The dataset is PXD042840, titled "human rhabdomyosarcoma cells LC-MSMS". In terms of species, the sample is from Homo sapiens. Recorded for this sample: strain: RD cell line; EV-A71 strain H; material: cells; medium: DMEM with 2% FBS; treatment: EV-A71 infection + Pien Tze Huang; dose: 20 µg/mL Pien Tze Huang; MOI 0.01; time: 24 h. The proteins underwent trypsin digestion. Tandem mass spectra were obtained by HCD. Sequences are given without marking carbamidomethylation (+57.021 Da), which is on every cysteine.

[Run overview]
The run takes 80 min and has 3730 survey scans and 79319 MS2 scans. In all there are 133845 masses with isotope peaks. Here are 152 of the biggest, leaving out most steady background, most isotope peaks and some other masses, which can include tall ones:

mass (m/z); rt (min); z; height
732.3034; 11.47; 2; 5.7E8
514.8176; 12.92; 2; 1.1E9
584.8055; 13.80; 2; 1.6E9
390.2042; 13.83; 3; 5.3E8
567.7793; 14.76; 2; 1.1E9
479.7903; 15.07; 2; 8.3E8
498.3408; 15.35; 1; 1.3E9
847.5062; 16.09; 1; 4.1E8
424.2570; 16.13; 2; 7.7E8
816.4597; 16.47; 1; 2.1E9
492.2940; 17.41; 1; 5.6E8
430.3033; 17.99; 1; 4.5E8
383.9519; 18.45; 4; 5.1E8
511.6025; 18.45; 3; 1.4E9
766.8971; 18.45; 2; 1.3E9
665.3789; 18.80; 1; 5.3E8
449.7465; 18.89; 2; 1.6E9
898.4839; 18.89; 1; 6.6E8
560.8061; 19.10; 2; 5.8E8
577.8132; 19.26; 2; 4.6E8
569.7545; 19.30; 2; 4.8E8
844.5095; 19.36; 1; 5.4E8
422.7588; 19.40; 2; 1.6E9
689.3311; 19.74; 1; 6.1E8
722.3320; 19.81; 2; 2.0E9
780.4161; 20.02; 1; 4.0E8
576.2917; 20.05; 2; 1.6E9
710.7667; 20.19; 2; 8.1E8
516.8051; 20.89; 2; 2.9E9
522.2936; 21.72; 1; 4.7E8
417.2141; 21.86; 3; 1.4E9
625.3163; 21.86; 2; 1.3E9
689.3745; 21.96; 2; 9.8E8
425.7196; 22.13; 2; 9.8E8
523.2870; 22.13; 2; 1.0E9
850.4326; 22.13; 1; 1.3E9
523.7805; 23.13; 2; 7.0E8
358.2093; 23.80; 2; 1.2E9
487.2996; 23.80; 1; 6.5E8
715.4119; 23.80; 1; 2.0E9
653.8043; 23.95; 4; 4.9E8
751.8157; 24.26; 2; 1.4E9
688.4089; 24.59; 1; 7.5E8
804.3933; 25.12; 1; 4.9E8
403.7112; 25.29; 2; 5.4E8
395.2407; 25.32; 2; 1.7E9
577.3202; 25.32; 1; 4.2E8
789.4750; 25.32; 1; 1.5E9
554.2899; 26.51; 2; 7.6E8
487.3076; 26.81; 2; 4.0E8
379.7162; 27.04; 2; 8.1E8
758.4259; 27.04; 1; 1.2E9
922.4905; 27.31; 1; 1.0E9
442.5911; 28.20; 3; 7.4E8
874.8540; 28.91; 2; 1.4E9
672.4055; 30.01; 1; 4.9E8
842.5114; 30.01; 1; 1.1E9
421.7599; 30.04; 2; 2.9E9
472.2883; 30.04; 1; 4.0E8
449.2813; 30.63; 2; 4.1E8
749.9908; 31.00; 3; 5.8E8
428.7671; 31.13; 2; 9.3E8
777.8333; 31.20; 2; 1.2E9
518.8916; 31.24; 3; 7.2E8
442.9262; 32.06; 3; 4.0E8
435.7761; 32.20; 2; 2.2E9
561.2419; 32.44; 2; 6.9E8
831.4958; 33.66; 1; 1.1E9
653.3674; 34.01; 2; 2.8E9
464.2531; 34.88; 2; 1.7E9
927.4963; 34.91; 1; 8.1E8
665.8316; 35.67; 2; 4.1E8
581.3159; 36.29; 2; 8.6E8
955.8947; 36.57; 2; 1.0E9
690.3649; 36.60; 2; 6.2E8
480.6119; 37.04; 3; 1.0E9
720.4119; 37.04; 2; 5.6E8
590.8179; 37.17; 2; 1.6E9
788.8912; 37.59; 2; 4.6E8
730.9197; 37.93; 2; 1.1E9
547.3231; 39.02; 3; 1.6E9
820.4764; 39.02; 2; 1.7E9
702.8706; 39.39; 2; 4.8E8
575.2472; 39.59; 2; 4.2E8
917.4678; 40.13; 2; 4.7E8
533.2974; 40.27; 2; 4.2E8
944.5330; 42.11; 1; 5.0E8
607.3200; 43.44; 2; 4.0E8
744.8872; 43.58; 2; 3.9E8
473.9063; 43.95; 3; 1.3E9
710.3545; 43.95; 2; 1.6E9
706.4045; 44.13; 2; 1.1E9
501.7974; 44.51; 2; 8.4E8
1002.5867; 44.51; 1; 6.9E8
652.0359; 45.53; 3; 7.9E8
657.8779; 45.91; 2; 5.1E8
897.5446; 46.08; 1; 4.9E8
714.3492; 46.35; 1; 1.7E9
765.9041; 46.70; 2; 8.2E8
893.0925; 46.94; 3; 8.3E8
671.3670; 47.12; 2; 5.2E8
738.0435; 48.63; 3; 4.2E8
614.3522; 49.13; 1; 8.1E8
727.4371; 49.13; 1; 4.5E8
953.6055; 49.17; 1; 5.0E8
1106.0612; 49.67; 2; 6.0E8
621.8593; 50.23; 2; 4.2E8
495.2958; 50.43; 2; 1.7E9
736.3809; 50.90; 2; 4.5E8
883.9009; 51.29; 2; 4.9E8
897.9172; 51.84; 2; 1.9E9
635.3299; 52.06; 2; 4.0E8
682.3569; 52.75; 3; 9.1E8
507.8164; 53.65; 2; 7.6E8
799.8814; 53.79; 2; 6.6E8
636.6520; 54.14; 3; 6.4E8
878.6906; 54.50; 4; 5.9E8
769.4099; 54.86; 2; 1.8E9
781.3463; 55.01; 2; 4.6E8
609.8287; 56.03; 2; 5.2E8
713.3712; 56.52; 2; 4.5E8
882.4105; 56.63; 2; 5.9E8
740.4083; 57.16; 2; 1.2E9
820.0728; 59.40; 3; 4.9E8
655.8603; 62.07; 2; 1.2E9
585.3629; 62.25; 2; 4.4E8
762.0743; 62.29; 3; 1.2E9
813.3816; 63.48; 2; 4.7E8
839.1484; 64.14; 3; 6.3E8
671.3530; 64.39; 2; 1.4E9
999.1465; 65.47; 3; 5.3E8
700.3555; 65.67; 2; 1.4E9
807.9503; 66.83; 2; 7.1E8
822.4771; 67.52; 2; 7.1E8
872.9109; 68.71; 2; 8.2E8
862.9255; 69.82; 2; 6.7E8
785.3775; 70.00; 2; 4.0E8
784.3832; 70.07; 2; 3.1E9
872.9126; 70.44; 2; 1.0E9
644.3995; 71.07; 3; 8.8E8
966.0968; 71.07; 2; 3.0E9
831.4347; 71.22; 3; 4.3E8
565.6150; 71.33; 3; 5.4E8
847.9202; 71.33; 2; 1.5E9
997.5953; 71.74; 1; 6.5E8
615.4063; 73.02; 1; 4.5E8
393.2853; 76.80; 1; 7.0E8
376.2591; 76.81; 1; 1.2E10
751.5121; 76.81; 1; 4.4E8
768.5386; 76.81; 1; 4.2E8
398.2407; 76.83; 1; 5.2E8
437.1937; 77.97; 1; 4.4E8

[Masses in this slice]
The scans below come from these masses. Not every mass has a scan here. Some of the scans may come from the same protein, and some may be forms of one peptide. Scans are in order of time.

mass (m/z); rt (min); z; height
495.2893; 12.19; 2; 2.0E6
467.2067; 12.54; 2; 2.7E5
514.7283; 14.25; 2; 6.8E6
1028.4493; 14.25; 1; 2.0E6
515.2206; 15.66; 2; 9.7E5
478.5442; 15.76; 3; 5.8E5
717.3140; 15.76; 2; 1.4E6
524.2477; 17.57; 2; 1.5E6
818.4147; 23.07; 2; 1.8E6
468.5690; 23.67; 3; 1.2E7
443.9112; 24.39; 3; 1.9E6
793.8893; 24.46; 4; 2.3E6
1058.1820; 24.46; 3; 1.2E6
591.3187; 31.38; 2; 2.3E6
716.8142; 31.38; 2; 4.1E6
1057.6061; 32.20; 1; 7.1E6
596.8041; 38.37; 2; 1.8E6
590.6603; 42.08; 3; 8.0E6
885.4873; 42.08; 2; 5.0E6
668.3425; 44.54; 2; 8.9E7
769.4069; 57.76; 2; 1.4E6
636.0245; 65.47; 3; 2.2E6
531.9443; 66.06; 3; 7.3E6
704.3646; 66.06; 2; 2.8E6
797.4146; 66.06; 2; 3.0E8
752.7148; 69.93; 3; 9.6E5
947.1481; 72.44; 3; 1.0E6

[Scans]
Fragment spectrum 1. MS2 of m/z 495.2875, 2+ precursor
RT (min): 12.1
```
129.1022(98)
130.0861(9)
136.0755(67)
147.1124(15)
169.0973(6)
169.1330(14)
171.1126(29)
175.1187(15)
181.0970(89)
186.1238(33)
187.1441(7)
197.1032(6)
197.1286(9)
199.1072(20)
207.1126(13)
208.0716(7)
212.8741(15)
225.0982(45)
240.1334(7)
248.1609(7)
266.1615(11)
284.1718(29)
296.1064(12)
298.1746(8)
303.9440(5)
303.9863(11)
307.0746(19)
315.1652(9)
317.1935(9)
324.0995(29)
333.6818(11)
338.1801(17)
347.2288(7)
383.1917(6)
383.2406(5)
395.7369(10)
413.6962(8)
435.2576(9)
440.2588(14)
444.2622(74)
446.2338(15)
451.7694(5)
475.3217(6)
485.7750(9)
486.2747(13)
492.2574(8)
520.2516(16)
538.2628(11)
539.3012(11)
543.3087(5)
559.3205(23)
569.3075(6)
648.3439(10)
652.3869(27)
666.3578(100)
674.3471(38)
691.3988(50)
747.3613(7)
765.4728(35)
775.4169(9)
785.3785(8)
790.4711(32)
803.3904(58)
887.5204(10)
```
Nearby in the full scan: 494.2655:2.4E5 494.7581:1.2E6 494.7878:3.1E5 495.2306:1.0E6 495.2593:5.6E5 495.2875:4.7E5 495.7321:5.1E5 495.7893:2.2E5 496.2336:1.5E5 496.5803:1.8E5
Matched peaks: 147.11 = y1, 248.16 = y2, 347.23 = y3, 475.32 = y4, 691.40 = y6, 790.47 = y7, 395.74 = y7 2+, 887.52 = y8, 444.26 = y8 2+, 199.11 = b2, 298.17 = b3, 129.10 = y1-H2O, 130.09 = y1-NH3, 435.26 = y8-H2O 2+, 181.10 = b2-H2O, 171.11 = a2, 485.78 = precursor-H2O 2+, 486.27 = precursor-NH3 2+
Leading candidate: TPVSEKVTK isolated at M+1
ID confidence: 90%
Source protein: Albumin (ALB, P02769, Bos taurus), a common contaminant

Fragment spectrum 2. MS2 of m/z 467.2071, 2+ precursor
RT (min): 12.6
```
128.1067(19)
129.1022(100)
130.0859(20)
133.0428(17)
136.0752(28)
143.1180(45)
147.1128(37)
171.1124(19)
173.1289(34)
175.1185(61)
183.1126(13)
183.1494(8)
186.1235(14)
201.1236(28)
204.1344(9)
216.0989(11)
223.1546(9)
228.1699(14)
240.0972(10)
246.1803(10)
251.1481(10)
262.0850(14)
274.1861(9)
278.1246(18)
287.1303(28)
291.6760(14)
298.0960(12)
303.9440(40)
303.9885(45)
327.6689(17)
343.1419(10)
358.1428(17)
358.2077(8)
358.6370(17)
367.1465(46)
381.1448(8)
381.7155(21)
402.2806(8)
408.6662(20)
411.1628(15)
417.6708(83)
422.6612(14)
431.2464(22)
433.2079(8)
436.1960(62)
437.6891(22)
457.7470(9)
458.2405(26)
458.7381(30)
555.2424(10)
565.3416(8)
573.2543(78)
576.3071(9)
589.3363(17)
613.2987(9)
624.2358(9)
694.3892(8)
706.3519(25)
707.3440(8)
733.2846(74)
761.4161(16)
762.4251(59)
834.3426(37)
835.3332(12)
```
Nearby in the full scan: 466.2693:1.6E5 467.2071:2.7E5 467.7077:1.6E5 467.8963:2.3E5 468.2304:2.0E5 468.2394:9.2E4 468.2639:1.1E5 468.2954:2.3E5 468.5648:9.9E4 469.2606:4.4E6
Matched peaks: 175.12 = y1, 436.20 = y3, 573.25 = y4, 287.13 = y4 2+, 733.28 = y5, 367.15 = y5 2+, 417.67 = y6 2+, 201.12 = b2, 555.24 = y4-H2O, 278.12 = y4-H2O 2+, 358.14 = y5-H2O 2+, 358.64 = y5-NH3 2+, 408.67 = y6-H2O 2+, 183.11 = b2-H2O, 343.14 = b3-H2O, 173.13 = a2, 262.09 = internal-TC, 298.10 = internal-CH, 133.04 = Imm-C(cam)
Leading candidate: VTCHTCR
ID confidence: 98%
Source protein: Eukaryotic translation initiation factor 2 subunit 2 (EIF2S2, P20042)

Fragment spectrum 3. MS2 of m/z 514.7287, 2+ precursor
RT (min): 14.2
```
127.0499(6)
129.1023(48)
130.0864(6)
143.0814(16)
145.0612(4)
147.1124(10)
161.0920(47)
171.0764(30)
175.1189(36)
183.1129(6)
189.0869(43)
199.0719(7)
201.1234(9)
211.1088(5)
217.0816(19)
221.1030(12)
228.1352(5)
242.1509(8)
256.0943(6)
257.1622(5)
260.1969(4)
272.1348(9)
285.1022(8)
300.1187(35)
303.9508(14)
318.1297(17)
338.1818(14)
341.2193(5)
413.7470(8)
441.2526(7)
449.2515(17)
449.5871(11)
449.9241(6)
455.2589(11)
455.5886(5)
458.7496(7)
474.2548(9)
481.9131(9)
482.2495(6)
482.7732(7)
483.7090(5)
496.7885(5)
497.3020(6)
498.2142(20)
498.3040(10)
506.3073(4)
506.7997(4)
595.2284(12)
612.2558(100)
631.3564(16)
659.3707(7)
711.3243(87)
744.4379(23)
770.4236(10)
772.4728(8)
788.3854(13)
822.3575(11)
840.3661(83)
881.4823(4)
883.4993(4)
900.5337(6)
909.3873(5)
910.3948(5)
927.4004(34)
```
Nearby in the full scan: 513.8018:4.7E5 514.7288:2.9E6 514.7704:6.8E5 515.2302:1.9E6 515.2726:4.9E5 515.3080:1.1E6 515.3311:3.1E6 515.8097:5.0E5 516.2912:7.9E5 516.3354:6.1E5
Matched peaks: 175.12 = y1, 338.18 = y2, 498.21 = y3, 612.26 = y4, 711.32 = y5, 840.37 = y6, 927.40 = y7, 189.09 = b2, 318.13 = b3, 595.23 = y4-NH3, 822.36 = y6-H2O, 909.39 = y7-H2O, 171.08 = b2-H2O, 300.12 = b3-H2O, 161.09 = a2, 199.07 = internal-SE-H2O, 217.08 = internal-SE, 910.39 = y7-H2O 13C
Leading candidate: TSEVNCYR
ID confidence: 99%
Source protein: CCHC-type zinc finger nucleic acid binding protein (CNBP, P62633)

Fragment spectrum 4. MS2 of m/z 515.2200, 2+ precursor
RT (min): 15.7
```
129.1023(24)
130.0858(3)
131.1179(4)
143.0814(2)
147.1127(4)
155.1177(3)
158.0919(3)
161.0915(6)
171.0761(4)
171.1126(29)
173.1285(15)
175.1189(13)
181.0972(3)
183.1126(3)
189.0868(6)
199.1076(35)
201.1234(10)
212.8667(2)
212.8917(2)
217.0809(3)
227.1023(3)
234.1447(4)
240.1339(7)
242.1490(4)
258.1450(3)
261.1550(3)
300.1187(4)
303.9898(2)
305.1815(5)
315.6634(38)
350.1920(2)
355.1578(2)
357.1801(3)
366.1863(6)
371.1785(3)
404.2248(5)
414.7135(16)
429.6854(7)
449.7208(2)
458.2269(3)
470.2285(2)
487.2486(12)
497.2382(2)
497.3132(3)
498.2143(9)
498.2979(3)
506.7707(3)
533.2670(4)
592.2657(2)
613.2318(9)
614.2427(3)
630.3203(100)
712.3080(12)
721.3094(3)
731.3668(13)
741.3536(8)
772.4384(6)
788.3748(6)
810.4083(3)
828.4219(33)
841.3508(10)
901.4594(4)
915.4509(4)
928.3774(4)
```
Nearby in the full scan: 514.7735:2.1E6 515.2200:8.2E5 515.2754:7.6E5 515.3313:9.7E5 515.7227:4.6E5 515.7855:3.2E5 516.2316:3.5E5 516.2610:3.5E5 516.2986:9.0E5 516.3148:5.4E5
Compared with scan 3, this peptide measures about 0.98 Da heavier. The peaks in common include that scan's b2, y1 and y3. Shifted by that mass: scan 3's y5 to 712.31, y6 to 841.35, y7 to 928.38.
Matched peaks: 175.12 = y1, 498.21 = y3, 712.31 = y5, 841.35 = y6, 928.38 = y7, 189.09 = b2, 158.09 = y1-NH3, 171.08 = b2-H2O, 300.12 = b3-H2O, 161.09 = a2
Leading candidate: TSEVN[+0.9840]CYR
ID confidence: 90%
Source protein: CCHC-type zinc finger nucleic acid binding protein (CNBP, P62633)

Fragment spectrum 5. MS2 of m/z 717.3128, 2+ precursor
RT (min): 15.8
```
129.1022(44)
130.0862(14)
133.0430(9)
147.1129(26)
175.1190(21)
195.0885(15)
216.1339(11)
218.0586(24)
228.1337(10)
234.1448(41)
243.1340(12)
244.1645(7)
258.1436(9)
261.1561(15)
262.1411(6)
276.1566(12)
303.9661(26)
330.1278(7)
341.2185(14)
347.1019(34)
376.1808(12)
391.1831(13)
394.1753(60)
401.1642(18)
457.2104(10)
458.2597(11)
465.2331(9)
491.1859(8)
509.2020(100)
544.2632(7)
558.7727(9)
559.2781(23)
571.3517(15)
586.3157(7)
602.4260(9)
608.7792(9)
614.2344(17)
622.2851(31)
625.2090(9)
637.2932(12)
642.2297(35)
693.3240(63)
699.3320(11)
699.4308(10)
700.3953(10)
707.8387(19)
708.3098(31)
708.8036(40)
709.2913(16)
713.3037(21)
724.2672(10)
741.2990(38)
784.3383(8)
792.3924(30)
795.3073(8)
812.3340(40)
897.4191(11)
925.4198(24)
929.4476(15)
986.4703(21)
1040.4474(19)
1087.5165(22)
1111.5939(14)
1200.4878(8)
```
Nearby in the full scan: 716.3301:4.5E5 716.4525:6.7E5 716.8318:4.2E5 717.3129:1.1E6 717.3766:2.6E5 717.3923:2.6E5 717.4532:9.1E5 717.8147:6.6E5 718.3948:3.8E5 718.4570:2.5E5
Matched peaks: 147.11 = y1, 234.14 = y2, 394.18 = y3, 509.20 = y4, 622.29 = y5, 693.32 = y6, 792.39 = y7, 929.45 = y8, 465.23 = y8 2+, 986.47 = y9, 1087.52 = y10, 544.26 = y10 2+, 608.78 = y11 2+, 637.29 = y12 2+, 218.06 = b2, 347.10 = b3, 642.23 = b6, 741.30 = b7, 812.33 = b8, 925.42 = b9, 1040.45 = b10, 1200.49 = b11, 129.10 = y1-H2O, 130.09 = y1-NH3, 216.13 = y2-H2O, 133.04 = a1, 614.23 = a6, 713.30 = a7, 784.34 = a8, 897.42 = a9, 708.31 = precursor-H2O 2+, 708.80 = precursor-NH3 2+, 195.09 = internal-GH
Leading candidate: CGETGHVAIN[+0.9840]CSK
ID confidence: 99%
Source protein: CCHC-type zinc finger nucleic acid binding protein (CNBP, P62633)

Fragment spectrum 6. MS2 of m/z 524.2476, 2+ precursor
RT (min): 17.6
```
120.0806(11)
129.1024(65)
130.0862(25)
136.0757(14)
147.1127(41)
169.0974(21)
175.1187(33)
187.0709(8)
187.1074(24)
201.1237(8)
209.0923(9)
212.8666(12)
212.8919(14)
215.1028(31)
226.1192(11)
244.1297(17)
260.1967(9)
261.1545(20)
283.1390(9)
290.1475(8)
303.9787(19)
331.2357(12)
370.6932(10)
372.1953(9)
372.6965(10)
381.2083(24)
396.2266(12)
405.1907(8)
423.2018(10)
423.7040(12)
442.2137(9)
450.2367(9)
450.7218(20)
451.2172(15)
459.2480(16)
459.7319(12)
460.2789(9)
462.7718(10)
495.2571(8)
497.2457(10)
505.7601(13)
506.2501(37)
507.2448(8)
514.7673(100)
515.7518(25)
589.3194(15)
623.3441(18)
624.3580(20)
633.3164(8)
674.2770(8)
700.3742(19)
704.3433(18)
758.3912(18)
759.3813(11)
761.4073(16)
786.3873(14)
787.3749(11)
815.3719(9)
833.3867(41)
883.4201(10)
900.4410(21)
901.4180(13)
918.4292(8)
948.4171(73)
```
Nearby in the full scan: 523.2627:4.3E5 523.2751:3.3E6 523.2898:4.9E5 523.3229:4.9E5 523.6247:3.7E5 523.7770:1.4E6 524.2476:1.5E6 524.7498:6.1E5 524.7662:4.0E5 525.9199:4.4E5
Matched peaks: 147.11 = y1, 260.20 = y2, 331.24 = y3, 460.28 = y4, 589.32 = y5, 704.34 = y6, 833.39 = y7, 948.42 = y8, 215.10 = b2, 129.10 = y1-H2O, 130.09 = y1-NH3, 815.37 = y7-H2O, 187.11 = a2
Leading candidate: VDEDEEALK
ID confidence: 99%
Source protein: Charged multivesicular body protein 4a (CHMP4A, Q9BY43)

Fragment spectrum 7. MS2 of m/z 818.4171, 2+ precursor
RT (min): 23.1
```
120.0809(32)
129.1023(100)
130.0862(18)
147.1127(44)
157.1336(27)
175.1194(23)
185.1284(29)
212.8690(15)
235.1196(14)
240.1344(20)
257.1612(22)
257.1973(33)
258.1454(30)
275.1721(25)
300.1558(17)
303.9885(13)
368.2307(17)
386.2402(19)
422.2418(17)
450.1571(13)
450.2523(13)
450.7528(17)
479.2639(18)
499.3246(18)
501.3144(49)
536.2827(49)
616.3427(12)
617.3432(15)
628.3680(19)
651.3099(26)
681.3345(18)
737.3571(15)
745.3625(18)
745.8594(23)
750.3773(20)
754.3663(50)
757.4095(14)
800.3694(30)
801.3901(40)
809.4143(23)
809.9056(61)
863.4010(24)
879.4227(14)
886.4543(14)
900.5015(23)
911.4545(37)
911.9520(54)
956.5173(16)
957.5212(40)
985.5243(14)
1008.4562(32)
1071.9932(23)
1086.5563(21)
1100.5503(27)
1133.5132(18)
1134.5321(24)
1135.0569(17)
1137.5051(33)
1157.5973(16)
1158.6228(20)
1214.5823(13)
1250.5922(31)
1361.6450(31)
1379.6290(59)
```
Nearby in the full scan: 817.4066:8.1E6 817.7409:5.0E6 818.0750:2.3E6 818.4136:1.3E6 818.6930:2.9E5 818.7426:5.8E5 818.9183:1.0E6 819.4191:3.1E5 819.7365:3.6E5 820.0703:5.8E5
Matched peaks: 147.11 = y1, 275.17 = y2, 422.24 = y3, 536.28 = y4, 651.31 = y5, 750.38 = y6, 879.42 = y7, 1008.46 = y8, 1137.51 = y9, 1250.59 = y10, 1379.63 = y11, 754.37 = y12 2+, 257.20 = b2, 386.24 = b3, 499.32 = b4, 628.37 = b5, 757.41 = b6, 886.45 = b7, 985.52 = b8, 1100.55 = b9, 1214.58 = b10, 1361.65 = b11, 681.33 = b11 2+, 745.36 = b12 2+, 129.10 = y1-H2O, 130.09 = y1-NH3, 257.16 = y2-H2O, 258.15 = y2-NH3, 745.86 = y12-NH3 2+, 368.23 = b3-H2O, 957.52 = a8, 809.41 = precursor-H2O 2+, 809.91 = precursor-NH3 2+, 120.08 = Imm-F
Leading candidate: KKELEEEVN[+0.9840]NFQK
ID confidence: 99%
Source protein: Septin-11 (SEPTIN11, Q9NVA2)

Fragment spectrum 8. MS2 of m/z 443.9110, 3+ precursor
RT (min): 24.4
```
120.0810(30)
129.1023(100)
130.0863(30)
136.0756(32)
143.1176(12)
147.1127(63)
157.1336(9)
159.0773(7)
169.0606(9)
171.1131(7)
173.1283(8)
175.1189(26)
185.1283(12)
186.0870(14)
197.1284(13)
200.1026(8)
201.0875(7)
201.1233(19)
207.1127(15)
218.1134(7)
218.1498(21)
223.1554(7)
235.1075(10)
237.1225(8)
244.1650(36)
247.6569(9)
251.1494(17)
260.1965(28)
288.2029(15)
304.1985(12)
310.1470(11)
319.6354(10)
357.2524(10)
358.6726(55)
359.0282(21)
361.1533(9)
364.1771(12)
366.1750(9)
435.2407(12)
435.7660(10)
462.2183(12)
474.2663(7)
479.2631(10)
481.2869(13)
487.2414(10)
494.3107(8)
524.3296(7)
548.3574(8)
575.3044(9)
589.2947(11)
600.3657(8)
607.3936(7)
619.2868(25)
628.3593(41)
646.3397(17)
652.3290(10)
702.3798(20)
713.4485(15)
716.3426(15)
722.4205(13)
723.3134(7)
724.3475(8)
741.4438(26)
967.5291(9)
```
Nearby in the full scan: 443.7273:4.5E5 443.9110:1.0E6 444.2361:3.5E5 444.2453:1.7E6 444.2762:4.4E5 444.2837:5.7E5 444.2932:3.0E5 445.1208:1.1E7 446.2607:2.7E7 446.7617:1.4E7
Matched peaks: 147.11 = y1, 244.17 = y2, 357.25 = y3, 494.31 = y4, 247.66 = y4 2+, 607.39 = y5, 304.20 = y5 2+, 722.42 = y6, 967.53 = y9, 487.24 = b9 2+, 129.10 = y1-H2O, 130.09 = y1-NH3, 366.18 = internal-N[+0.9840]LH, 479.26 = internal-N[+0.9840]LHL, 136.08 = Imm-Y
Leading candidate: KYASSAN[+0.9840]LHLPK
ID confidence: 99%
Source protein: Alpha-1-antiproteinase (SERPINA1, P34955, Bos taurus), a common contaminant

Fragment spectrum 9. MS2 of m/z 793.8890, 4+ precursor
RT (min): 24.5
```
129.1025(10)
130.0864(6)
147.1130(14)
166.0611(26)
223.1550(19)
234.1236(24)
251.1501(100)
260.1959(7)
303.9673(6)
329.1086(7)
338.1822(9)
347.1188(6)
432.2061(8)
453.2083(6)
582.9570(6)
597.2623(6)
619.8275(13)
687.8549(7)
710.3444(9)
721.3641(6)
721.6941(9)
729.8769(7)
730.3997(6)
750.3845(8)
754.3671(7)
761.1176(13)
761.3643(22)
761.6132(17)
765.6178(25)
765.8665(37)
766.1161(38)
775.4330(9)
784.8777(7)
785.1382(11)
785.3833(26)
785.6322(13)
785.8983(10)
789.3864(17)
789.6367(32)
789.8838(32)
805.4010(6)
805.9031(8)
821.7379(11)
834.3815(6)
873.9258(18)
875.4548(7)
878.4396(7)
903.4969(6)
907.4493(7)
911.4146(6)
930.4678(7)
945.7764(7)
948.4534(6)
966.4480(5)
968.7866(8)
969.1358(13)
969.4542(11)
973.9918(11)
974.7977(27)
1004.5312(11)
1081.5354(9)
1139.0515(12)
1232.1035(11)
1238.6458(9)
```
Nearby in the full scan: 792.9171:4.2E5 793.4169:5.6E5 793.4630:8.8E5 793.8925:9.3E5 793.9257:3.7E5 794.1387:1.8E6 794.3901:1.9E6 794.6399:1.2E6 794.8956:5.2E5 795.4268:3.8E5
Matched peaks: 147.11 = y1, 260.20 = y2, 775.43 = y8, 903.50 = y9, 1004.53 = y10, 1238.65 = y12, 619.83 = y12 2+, 805.40 = y15 2+, 873.93 = y16 2+, 582.96 = y16 3+, 930.47 = y17 2+, 973.99 = y18 2+, 1081.54 = y20 2+, 721.36 = y20 3+, 1139.05 = y21 2+, 1232.10 = y23 2+, 821.74 = y23 3+, 878.44 = y25 3+, 907.45 = y26 3+, 945.78 = y27 3+, 974.80 = y28 3+, 765.62 = y29 4+, 251.15 = b2, 338.18 = b3, 453.21 = b4, 597.26 = b6, 710.34 = b7, 129.10 = y1-H2O, 130.09 = y1-NH3, 223.16 = a2, 789.39 = precursor-H2O 4+, 789.64 = precursor-NH3 4+, 347.12 = internal-SDSG, 721.69 = y20 3+ 13C, 765.87 = y29 4+ 13C, 766.12 = y29 4+ 13C2, 789.88 = precursor-NH3 4+ 13C, 805.90 = y15 2+ 13C
Leading candidate: LHSDSGISVDSQSLHDQQPHTQTASGQALK
ID confidence: 99%
Source protein: Tumor necrosis factor receptor superfamily member 16 (NGFR, P08138)

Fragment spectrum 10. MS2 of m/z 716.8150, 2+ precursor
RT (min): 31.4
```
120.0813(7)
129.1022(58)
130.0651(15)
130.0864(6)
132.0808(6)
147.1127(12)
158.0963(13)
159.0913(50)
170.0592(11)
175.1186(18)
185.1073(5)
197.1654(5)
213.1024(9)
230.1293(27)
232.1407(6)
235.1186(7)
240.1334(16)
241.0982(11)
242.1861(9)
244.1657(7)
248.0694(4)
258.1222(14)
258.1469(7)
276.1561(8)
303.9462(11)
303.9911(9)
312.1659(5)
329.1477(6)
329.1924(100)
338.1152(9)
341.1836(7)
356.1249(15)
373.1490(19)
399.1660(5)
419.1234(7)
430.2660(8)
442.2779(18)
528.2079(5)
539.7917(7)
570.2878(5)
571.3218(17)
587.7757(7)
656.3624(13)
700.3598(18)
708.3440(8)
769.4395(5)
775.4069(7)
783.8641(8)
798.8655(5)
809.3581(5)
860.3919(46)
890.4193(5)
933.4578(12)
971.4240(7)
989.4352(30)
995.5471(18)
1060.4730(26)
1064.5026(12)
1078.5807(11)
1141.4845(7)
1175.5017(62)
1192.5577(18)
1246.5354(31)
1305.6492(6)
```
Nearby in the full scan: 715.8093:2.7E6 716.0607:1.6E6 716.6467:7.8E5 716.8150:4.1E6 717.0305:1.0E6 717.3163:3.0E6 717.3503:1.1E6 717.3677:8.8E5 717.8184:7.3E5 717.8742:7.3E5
Matched peaks: 175.12 = y1, 232.14 = y2, 329.19 = y3, 442.28 = y4, 571.32 = y5, 700.36 = y6, 860.39 = y7, 989.44 = y8, 1060.47 = y9, 1175.50 = y10, 1246.54 = y11, 258.12 = b2, 373.15 = b3, 312.17 = y3-NH3, 971.42 = y8-H2O, 230.13 = a2, 419.12 = internal-ECE, 159.09 = Imm-W
Leading candidate: WADAECEEIPGR
ID confidence: 99%
Source protein: Tumor necrosis factor receptor superfamily member 16 (NGFR, P08138)

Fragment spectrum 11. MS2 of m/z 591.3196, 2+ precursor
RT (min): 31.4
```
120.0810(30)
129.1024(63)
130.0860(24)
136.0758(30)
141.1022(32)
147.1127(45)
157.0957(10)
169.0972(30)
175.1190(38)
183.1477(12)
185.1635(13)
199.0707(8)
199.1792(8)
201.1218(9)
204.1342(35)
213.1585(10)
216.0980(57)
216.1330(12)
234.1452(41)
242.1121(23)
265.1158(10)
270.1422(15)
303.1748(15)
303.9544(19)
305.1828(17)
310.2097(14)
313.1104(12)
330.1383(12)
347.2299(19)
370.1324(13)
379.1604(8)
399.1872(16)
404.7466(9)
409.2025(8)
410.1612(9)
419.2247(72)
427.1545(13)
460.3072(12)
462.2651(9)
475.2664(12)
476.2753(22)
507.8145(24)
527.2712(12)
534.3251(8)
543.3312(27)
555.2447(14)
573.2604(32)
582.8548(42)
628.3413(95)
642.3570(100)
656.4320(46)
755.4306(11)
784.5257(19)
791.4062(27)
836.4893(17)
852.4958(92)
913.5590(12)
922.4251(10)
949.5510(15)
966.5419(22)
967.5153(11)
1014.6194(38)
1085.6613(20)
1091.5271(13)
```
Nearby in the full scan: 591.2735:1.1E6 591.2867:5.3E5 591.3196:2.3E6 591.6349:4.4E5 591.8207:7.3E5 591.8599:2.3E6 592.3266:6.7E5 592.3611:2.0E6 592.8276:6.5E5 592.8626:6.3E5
Matched peaks: 175.12 = y1, 303.17 = y2, 642.36 = y5, 755.43 = y6, 852.50 = y7, 966.54 = y8, 216.10 = b2, 330.14 = b3, 475.27 = y8-NH3 2+, 199.07 = b2-NH3, 313.11 = b3-NH3, 410.16 = b4-NH3
Leading candidate: TNNPLPLEQR
ID confidence: 90%
Source protein: Exportin-7 (XPO7, Q9UIA9)

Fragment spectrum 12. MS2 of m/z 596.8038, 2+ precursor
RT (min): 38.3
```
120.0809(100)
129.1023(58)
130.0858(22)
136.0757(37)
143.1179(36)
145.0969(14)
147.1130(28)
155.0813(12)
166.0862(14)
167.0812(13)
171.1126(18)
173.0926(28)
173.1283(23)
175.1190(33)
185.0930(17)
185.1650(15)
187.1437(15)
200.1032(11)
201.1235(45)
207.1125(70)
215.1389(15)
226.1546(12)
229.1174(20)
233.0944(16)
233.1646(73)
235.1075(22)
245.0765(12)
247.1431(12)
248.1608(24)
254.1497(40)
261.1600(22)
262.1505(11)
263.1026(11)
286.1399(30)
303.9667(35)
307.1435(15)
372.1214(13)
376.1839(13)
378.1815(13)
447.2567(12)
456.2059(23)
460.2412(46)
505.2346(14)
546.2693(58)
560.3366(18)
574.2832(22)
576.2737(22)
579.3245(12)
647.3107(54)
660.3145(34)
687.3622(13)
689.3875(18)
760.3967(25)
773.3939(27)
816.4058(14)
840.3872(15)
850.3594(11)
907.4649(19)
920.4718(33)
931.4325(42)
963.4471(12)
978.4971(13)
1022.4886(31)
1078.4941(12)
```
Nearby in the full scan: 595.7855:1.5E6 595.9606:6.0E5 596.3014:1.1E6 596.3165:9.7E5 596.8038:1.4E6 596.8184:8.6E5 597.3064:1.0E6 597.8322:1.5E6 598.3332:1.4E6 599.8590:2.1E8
Matched peaks: 175.12 = y1, 262.15 = y2, 505.23 = y4, 576.27 = y5, 647.31 = y6, 760.40 = y7, 907.46 = y8, 1022.49 = y9, 171.11 = b2, 286.14 = b3, 143.12 = a2, 376.18 = internal-DFL, 120.08 = Imm-F
Leading candidate: AVDFLAANESR
ID confidence: 99%
Source protein: Inner nuclear membrane protein Man1 (LEMD3, Q9Y2U8)

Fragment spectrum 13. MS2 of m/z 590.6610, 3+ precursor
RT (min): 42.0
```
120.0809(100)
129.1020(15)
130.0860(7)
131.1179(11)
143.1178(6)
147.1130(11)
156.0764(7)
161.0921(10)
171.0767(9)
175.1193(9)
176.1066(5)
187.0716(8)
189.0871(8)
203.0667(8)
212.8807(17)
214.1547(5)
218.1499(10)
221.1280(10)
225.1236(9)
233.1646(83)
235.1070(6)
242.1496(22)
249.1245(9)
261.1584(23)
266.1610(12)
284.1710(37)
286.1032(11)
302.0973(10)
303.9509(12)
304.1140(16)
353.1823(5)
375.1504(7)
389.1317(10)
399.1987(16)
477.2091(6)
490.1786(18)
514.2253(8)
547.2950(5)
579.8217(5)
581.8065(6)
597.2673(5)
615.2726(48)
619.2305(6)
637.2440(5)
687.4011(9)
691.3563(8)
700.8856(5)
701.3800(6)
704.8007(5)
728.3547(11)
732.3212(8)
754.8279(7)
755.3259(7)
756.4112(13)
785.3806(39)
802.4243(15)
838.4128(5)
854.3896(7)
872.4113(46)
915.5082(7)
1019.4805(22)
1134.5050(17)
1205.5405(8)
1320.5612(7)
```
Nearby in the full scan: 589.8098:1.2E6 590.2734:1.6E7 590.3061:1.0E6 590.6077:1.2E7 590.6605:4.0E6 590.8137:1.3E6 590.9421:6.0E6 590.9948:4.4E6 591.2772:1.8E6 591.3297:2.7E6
Matched peaks: 147.11 = y1, 218.15 = y2, 687.40 = y6, 802.42 = y7, 915.51 = y8, 579.82 = y10 2+, 700.89 = y12 2+, 242.15 = b2, 129.10 = y1-H2O, 130.09 = y1-NH3, 225.12 = b2-NH3, 353.18 = b3-NH3, 214.15 = a2
Leading candidate: LQQLEDKLN[+0.9840]NELLAK
ID confidence: 85%
Source protein: Alpha-1-antiproteinase (SERPINA1, P34955, Bos taurus), a common contaminant

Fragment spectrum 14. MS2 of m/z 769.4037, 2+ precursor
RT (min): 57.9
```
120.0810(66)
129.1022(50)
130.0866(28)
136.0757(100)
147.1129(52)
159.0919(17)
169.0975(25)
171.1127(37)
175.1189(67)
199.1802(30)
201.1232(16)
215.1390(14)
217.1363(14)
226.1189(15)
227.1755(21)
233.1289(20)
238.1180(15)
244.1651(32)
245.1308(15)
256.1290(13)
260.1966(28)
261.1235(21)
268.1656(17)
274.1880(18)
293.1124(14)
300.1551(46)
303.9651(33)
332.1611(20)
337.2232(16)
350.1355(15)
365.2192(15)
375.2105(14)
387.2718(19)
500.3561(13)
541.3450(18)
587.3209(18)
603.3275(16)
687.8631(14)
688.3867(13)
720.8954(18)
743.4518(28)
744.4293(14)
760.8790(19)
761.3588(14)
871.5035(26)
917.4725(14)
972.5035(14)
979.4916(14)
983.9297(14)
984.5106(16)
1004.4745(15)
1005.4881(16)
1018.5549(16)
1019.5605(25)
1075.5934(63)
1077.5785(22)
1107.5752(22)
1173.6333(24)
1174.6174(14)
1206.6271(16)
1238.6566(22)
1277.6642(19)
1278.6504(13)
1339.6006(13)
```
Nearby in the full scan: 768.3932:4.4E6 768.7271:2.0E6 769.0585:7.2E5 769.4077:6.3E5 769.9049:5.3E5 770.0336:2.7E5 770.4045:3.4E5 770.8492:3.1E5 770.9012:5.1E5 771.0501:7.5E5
Matched peaks: 147.11 = y1, 260.20 = y2, 1107.58 = y9, 1206.63 = y10, 1277.66 = y11, 687.86 = y12 2+, 261.12 = b2, 332.16 = b3, 129.10 = y1-H2O, 130.09 = y1-NH3, 233.13 = a2, 760.88 = precursor-NH3 2+, 268.17 = internal-PAV, 136.08 = Imm-Y
Leading candidate: YPAVDYNLVQDLK
ID confidence: 99%
Source protein: Delta-like protein 1 (DLL1, O00548)

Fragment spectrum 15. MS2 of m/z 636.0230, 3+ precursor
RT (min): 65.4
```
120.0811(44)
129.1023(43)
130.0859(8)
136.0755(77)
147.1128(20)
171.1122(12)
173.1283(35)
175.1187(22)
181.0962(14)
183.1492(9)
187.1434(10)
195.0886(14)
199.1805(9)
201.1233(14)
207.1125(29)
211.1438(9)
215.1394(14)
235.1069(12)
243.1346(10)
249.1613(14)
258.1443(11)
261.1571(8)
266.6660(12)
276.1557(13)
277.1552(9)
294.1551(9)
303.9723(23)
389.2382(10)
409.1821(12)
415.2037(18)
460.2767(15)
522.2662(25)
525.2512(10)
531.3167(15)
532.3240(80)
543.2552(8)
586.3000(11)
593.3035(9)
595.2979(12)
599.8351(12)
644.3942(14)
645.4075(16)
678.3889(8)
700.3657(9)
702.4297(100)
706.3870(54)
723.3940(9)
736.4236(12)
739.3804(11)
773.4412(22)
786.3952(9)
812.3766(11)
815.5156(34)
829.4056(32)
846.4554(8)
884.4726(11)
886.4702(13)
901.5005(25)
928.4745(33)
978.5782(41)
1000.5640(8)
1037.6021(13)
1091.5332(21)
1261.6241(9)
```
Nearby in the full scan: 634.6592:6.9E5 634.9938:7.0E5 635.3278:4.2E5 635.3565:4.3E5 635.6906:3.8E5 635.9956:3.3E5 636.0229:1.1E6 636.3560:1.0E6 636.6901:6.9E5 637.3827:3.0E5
Matched peaks: 175.12 = y1, 532.32 = y4, 266.67 = y4 2+, 645.41 = y5, 702.43 = y6, 815.52 = y7, 978.58 = y8, 258.14 = b2, 700.37 = b6, 829.41 = b7, 415.20 = b7 2+, 928.47 = b8, 1091.53 = b9, 812.38 = b7-NH3, 171.11 = internal-LG, 173.13 = internal-TV-CO, 183.15 = internal-LP-CO, 201.12 = internal-TV, 211.14 = internal-LP, 249.16 = internal-YL-CO, 277.16 = internal-YL, 120.08 = Imm-F, 136.08 = Imm-Y
Leading candidate: KETVQNEVYLGLPIFR
ID confidence: 99%
Source protein: Splicing factor YJU2 (YJU2, Q9BW85)

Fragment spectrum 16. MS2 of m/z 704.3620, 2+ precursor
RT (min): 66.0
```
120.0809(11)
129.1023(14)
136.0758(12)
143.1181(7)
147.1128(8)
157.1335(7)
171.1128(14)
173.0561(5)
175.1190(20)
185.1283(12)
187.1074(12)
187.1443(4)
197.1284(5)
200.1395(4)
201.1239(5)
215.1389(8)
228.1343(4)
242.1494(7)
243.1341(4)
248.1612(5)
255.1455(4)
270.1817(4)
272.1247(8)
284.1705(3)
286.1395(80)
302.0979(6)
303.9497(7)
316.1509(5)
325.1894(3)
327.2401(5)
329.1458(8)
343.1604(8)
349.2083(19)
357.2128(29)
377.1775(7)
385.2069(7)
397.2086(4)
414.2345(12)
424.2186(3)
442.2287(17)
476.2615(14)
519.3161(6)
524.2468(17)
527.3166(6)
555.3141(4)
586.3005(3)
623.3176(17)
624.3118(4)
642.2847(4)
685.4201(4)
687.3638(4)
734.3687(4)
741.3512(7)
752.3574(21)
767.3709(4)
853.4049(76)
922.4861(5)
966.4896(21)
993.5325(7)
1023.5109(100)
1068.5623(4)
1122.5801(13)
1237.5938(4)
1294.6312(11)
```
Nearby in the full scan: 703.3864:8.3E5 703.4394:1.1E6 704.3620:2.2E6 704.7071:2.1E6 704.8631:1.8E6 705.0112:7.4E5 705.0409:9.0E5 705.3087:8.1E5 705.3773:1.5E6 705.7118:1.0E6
Matched peaks: 175.12 = y1, 377.18 = y3, 524.25 = y4, 623.32 = y5, 752.36 = y6, 853.40 = y7, 966.49 = y8, 1023.51 = y9, 1122.58 = y10, 1294.63 = y12, 171.11 = b2, 286.14 = b3, 385.21 = b4, 442.23 = b5, 555.31 = b6, 424.22 = b5-H2O, 143.12 = a2, 357.21 = a4, 414.23 = a5, 527.32 = a6, 173.06 = internal-GD, 187.14 = internal-IT-CO, 197.13 = internal-IT-H2O, 215.14 = internal-IT, 270.18 = internal-VGI, 272.12 = internal-GDV, 329.15 = internal-GDVG, 120.08 = Imm-F
Leading candidate: LGDVGITEVFSDR
ID confidence: 99%
Source protein: Alpha-1-antiproteinase (SERPINA1, P34955, Bos taurus), a common contaminant

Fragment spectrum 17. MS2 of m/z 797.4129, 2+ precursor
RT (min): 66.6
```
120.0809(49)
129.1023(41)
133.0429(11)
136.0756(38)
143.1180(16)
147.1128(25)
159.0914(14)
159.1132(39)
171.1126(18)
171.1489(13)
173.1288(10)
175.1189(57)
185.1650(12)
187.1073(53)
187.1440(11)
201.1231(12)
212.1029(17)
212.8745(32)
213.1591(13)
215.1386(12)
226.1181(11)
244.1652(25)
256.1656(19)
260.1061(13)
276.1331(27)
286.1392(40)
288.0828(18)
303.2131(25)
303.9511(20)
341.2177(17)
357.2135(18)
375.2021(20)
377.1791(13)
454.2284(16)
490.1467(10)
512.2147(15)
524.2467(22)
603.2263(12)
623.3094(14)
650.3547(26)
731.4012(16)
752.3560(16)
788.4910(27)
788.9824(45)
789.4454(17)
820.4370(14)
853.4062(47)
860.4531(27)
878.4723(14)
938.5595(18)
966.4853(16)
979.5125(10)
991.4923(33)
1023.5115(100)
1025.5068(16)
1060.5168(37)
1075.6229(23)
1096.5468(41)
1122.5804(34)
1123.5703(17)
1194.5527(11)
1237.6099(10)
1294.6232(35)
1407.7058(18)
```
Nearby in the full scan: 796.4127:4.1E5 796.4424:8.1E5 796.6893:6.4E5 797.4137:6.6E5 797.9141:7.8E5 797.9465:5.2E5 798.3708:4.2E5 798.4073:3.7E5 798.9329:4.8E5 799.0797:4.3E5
Compared with scan 16, this peptide measures about 186.10 Da heavier. The two peak together, so the shorter may have broken off the longer in the ion source. The peaks in common include that scan's y4, y5, y6, y7, y8, y9, y10 and y12. Moved by the same mass: scan 16's b2 to 357.21 (b4 here).
Matched peaks: 175.12 = y1, 377.18 = y3, 524.25 = y4, 623.31 = y5, 752.36 = y6, 853.41 = y7, 966.49 = y8, 1023.51 = y9, 1122.58 = y10, 1237.61 = y11, 1294.62 = y12, 1407.71 = y13, 187.11 = b2, 357.21 = b4, 454.23 = b5-H2O, 159.11 = a2, 286.14 = internal-LGD, 120.08 = Imm-F
Leading candidate: SVLGDVGITEVFSDR
ID confidence: 99%
Source protein: Alpha-1-antiproteinase (SERPINA1, P34955, Bos taurus), a common contaminant

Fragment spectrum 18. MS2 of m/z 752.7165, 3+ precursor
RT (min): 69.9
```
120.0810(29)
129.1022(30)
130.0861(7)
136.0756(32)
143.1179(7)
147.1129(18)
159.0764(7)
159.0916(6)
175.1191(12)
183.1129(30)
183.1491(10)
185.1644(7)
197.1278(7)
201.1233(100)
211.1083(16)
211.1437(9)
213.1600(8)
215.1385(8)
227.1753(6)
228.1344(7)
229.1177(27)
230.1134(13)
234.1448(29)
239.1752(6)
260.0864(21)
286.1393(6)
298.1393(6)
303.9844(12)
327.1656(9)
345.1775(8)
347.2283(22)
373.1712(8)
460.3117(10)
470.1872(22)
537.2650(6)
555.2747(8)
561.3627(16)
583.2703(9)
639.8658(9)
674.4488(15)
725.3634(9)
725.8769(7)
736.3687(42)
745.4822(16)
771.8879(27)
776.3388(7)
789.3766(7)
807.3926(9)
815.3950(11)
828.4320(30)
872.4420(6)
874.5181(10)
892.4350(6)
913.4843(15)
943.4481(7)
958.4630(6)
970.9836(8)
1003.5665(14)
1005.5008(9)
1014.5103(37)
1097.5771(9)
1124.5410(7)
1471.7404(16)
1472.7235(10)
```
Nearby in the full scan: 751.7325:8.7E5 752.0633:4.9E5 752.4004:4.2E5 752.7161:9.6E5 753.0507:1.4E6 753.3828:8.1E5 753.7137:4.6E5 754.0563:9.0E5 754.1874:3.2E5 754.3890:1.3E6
Matched peaks: 147.11 = y1, 234.14 = y2, 347.23 = y3, 460.31 = y4, 561.36 = y5, 674.45 = y6, 745.48 = y7, 874.52 = y8, 1003.57 = y9, 1471.74 = y13, 736.37 = y13 2+, 771.89 = y14 2+, 828.43 = y15 2+, 913.48 = y17 2+, 970.98 = y18 2+, 1014.51 = y19 2+, 229.12 = b2, 129.10 = y1-H2O, 130.09 = y1-NH3, 1005.50 = y19-H2O 2+, 211.11 = b2-H2O, 298.14 = b3-H2O, 470.19 = b5-H2O, 583.27 = b6-H2O, 201.12 = a2, 197.13 = internal-LT-H2O, 215.14 = internal-LT, 227.18 = internal-II, 260.09 = internal-SDG, 286.14 = internal-DGI, 373.17 = internal-SDGI, 136.08 = Imm-Y
Leading candidate: EVSDGIIAPGYEEEALTILSK plus a sodium ion in place of a proton (+21.982 Da), site not determined
ID confidence: 90%
Source protein: Bifunctional purine biosynthesis protein ATIC (ATIC, P31939)

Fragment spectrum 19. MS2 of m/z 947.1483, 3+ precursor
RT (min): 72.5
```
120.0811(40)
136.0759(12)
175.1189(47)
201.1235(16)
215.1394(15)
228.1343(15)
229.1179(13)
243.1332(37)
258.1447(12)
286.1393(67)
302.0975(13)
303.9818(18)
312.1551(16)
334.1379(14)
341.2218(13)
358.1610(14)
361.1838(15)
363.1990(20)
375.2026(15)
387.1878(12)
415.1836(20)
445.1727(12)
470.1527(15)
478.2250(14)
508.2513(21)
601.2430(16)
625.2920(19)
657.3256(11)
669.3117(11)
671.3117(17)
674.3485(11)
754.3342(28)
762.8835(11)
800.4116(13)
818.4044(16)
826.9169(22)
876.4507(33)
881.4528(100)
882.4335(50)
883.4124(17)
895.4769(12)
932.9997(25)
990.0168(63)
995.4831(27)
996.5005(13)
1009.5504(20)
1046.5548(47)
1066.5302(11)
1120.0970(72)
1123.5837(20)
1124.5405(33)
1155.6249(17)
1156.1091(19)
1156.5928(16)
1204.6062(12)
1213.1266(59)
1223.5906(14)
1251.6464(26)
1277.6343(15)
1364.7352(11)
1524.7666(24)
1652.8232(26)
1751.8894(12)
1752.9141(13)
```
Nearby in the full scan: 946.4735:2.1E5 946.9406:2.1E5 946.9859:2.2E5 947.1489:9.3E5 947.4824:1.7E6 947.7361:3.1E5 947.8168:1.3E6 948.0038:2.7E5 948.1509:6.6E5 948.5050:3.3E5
Matched peaks: 175.12 = y1, 361.18 = y3, 508.25 = y4, 671.31 = y5, 881.45 = y7, 1009.55 = y8, 1123.58 = y9, 1251.65 = y10, 1364.74 = y11, 1524.77 = y12, 762.88 = y12 2+, 1652.82 = y13, 826.92 = y13 2+, 1751.89 = y14, 876.45 = y14 2+, 933.00 = y15 2+, 990.02 = y16 2+, 1046.55 = y17 2+, 1120.10 = y18 2+, 1155.62 = y19 2+, 1213.13 = y20 2+, 1277.63 = y21 2+, 286.14 = b3, 415.18 = b4, 601.24 = b6, 674.35 = y11-NH3 2+, 818.40 = y13-NH3 2+, 1204.61 = y20-NH3 2+, 258.14 = a3, 387.19 = a4, 201.12 = internal-DL-CO, 215.14 = internal-LE-CO, 228.13 = internal-LN, 229.12 = internal-DL, 243.13 = internal-LE, 334.14 = internal-N[+0.9840]AF, 341.22 = internal-LNL, 358.16 = internal-DLE, 375.20 = internal-FLN, 120.08 = Imm-F, 136.08 = Imm-Y
Leading candidate: GDLEN[+0.9840]AFLNLVQCIQNKPLYFADR
ID confidence: 90%
Source protein: Annexin A2 (ANXA2, P07355)

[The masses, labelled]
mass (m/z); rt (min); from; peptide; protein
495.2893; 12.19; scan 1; TPVSEKVTK isolated at M+1; ALB of Bos taurus, a contaminant
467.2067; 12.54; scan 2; VTCHTCR; EIF2S2
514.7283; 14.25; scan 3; TSEVNCYR; CNBP
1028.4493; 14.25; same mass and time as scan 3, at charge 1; TSEVNCYR; CNBP
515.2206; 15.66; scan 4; TSEVN[+0.9840]CYR; CNBP
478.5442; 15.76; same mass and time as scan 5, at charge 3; CGETGHVAIN[+0.9840]CSK; CNBP
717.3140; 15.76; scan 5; CGETGHVAIN[+0.9840]CSK; CNBP
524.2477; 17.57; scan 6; VDEDEEALK; CHMP4A
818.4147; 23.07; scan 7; KKELEEEVN[+0.9840]NFQK; SEPTIN11
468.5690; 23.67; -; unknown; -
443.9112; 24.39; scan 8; KYASSAN[+0.9840]LHLPK; SERPINA1 of Bos taurus, a contaminant
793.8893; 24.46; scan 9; LHSDSGISVDSQSLHDQQPHTQTASGQALK; NGFR
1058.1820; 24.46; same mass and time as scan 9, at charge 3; LHSDSGISVDSQSLHDQQPHTQTASGQALK; NGFR
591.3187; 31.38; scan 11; TNNPLPLEQR; XPO7
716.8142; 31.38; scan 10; WADAECEEIPGR; NGFR
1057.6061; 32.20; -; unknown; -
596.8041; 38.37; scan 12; AVDFLAANESR; LEMD3
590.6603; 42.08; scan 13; LQQLEDKLN[+0.9840]NELLAK; SERPINA1 of Bos taurus, a contaminant
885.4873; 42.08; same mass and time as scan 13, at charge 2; LQQLEDKLN[+0.9840]NELLAK; SERPINA1 of Bos taurus, a contaminant
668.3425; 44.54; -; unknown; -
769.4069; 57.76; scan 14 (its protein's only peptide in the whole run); YPAVDYNLVQDLK; DLL1 (rests on one peptide)
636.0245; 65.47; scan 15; KETVQNEVYLGLPIFR; YJU2
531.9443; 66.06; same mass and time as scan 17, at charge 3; SVLGDVGITEVFSDR; SERPINA1 of Bos taurus, a contaminant
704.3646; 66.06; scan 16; LGDVGITEVFSDR; SERPINA1 of Bos taurus, a contaminant
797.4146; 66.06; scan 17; SVLGDVGITEVFSDR; SERPINA1 of Bos taurus, a contaminant
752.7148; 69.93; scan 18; EVSDGIIAPGYEEEALTILSK, carrying a sodium ion in place of a proton (+21.982 Da) at an undetermined site; ATIC
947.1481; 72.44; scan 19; GDLEN[+0.9840]AFLNLVQCIQNKPLYFADR; ANXA2

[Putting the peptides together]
- Scans 3, 4 and 5: 2 peptides of CCHC-type zinc finger nucleic acid binding protein (CNBP, P62633). These scans cover residues 140-160 of its 177 residues.
- Scans 8, 13, 16 and 17: 4 peptides of Alpha-1-antiproteinase (SERPINA1, P34955, Bos taurus), a common contaminant. These scans cover residues 282-296, 301-312 and 323-337 of its 416 residues.
- Scans 9 and 10: 2 peptides of Tumor necrosis factor receptor superfamily member 16 (NGFR, P08138). These scans cover residues 183-194 and 301-330 of its 427 residues.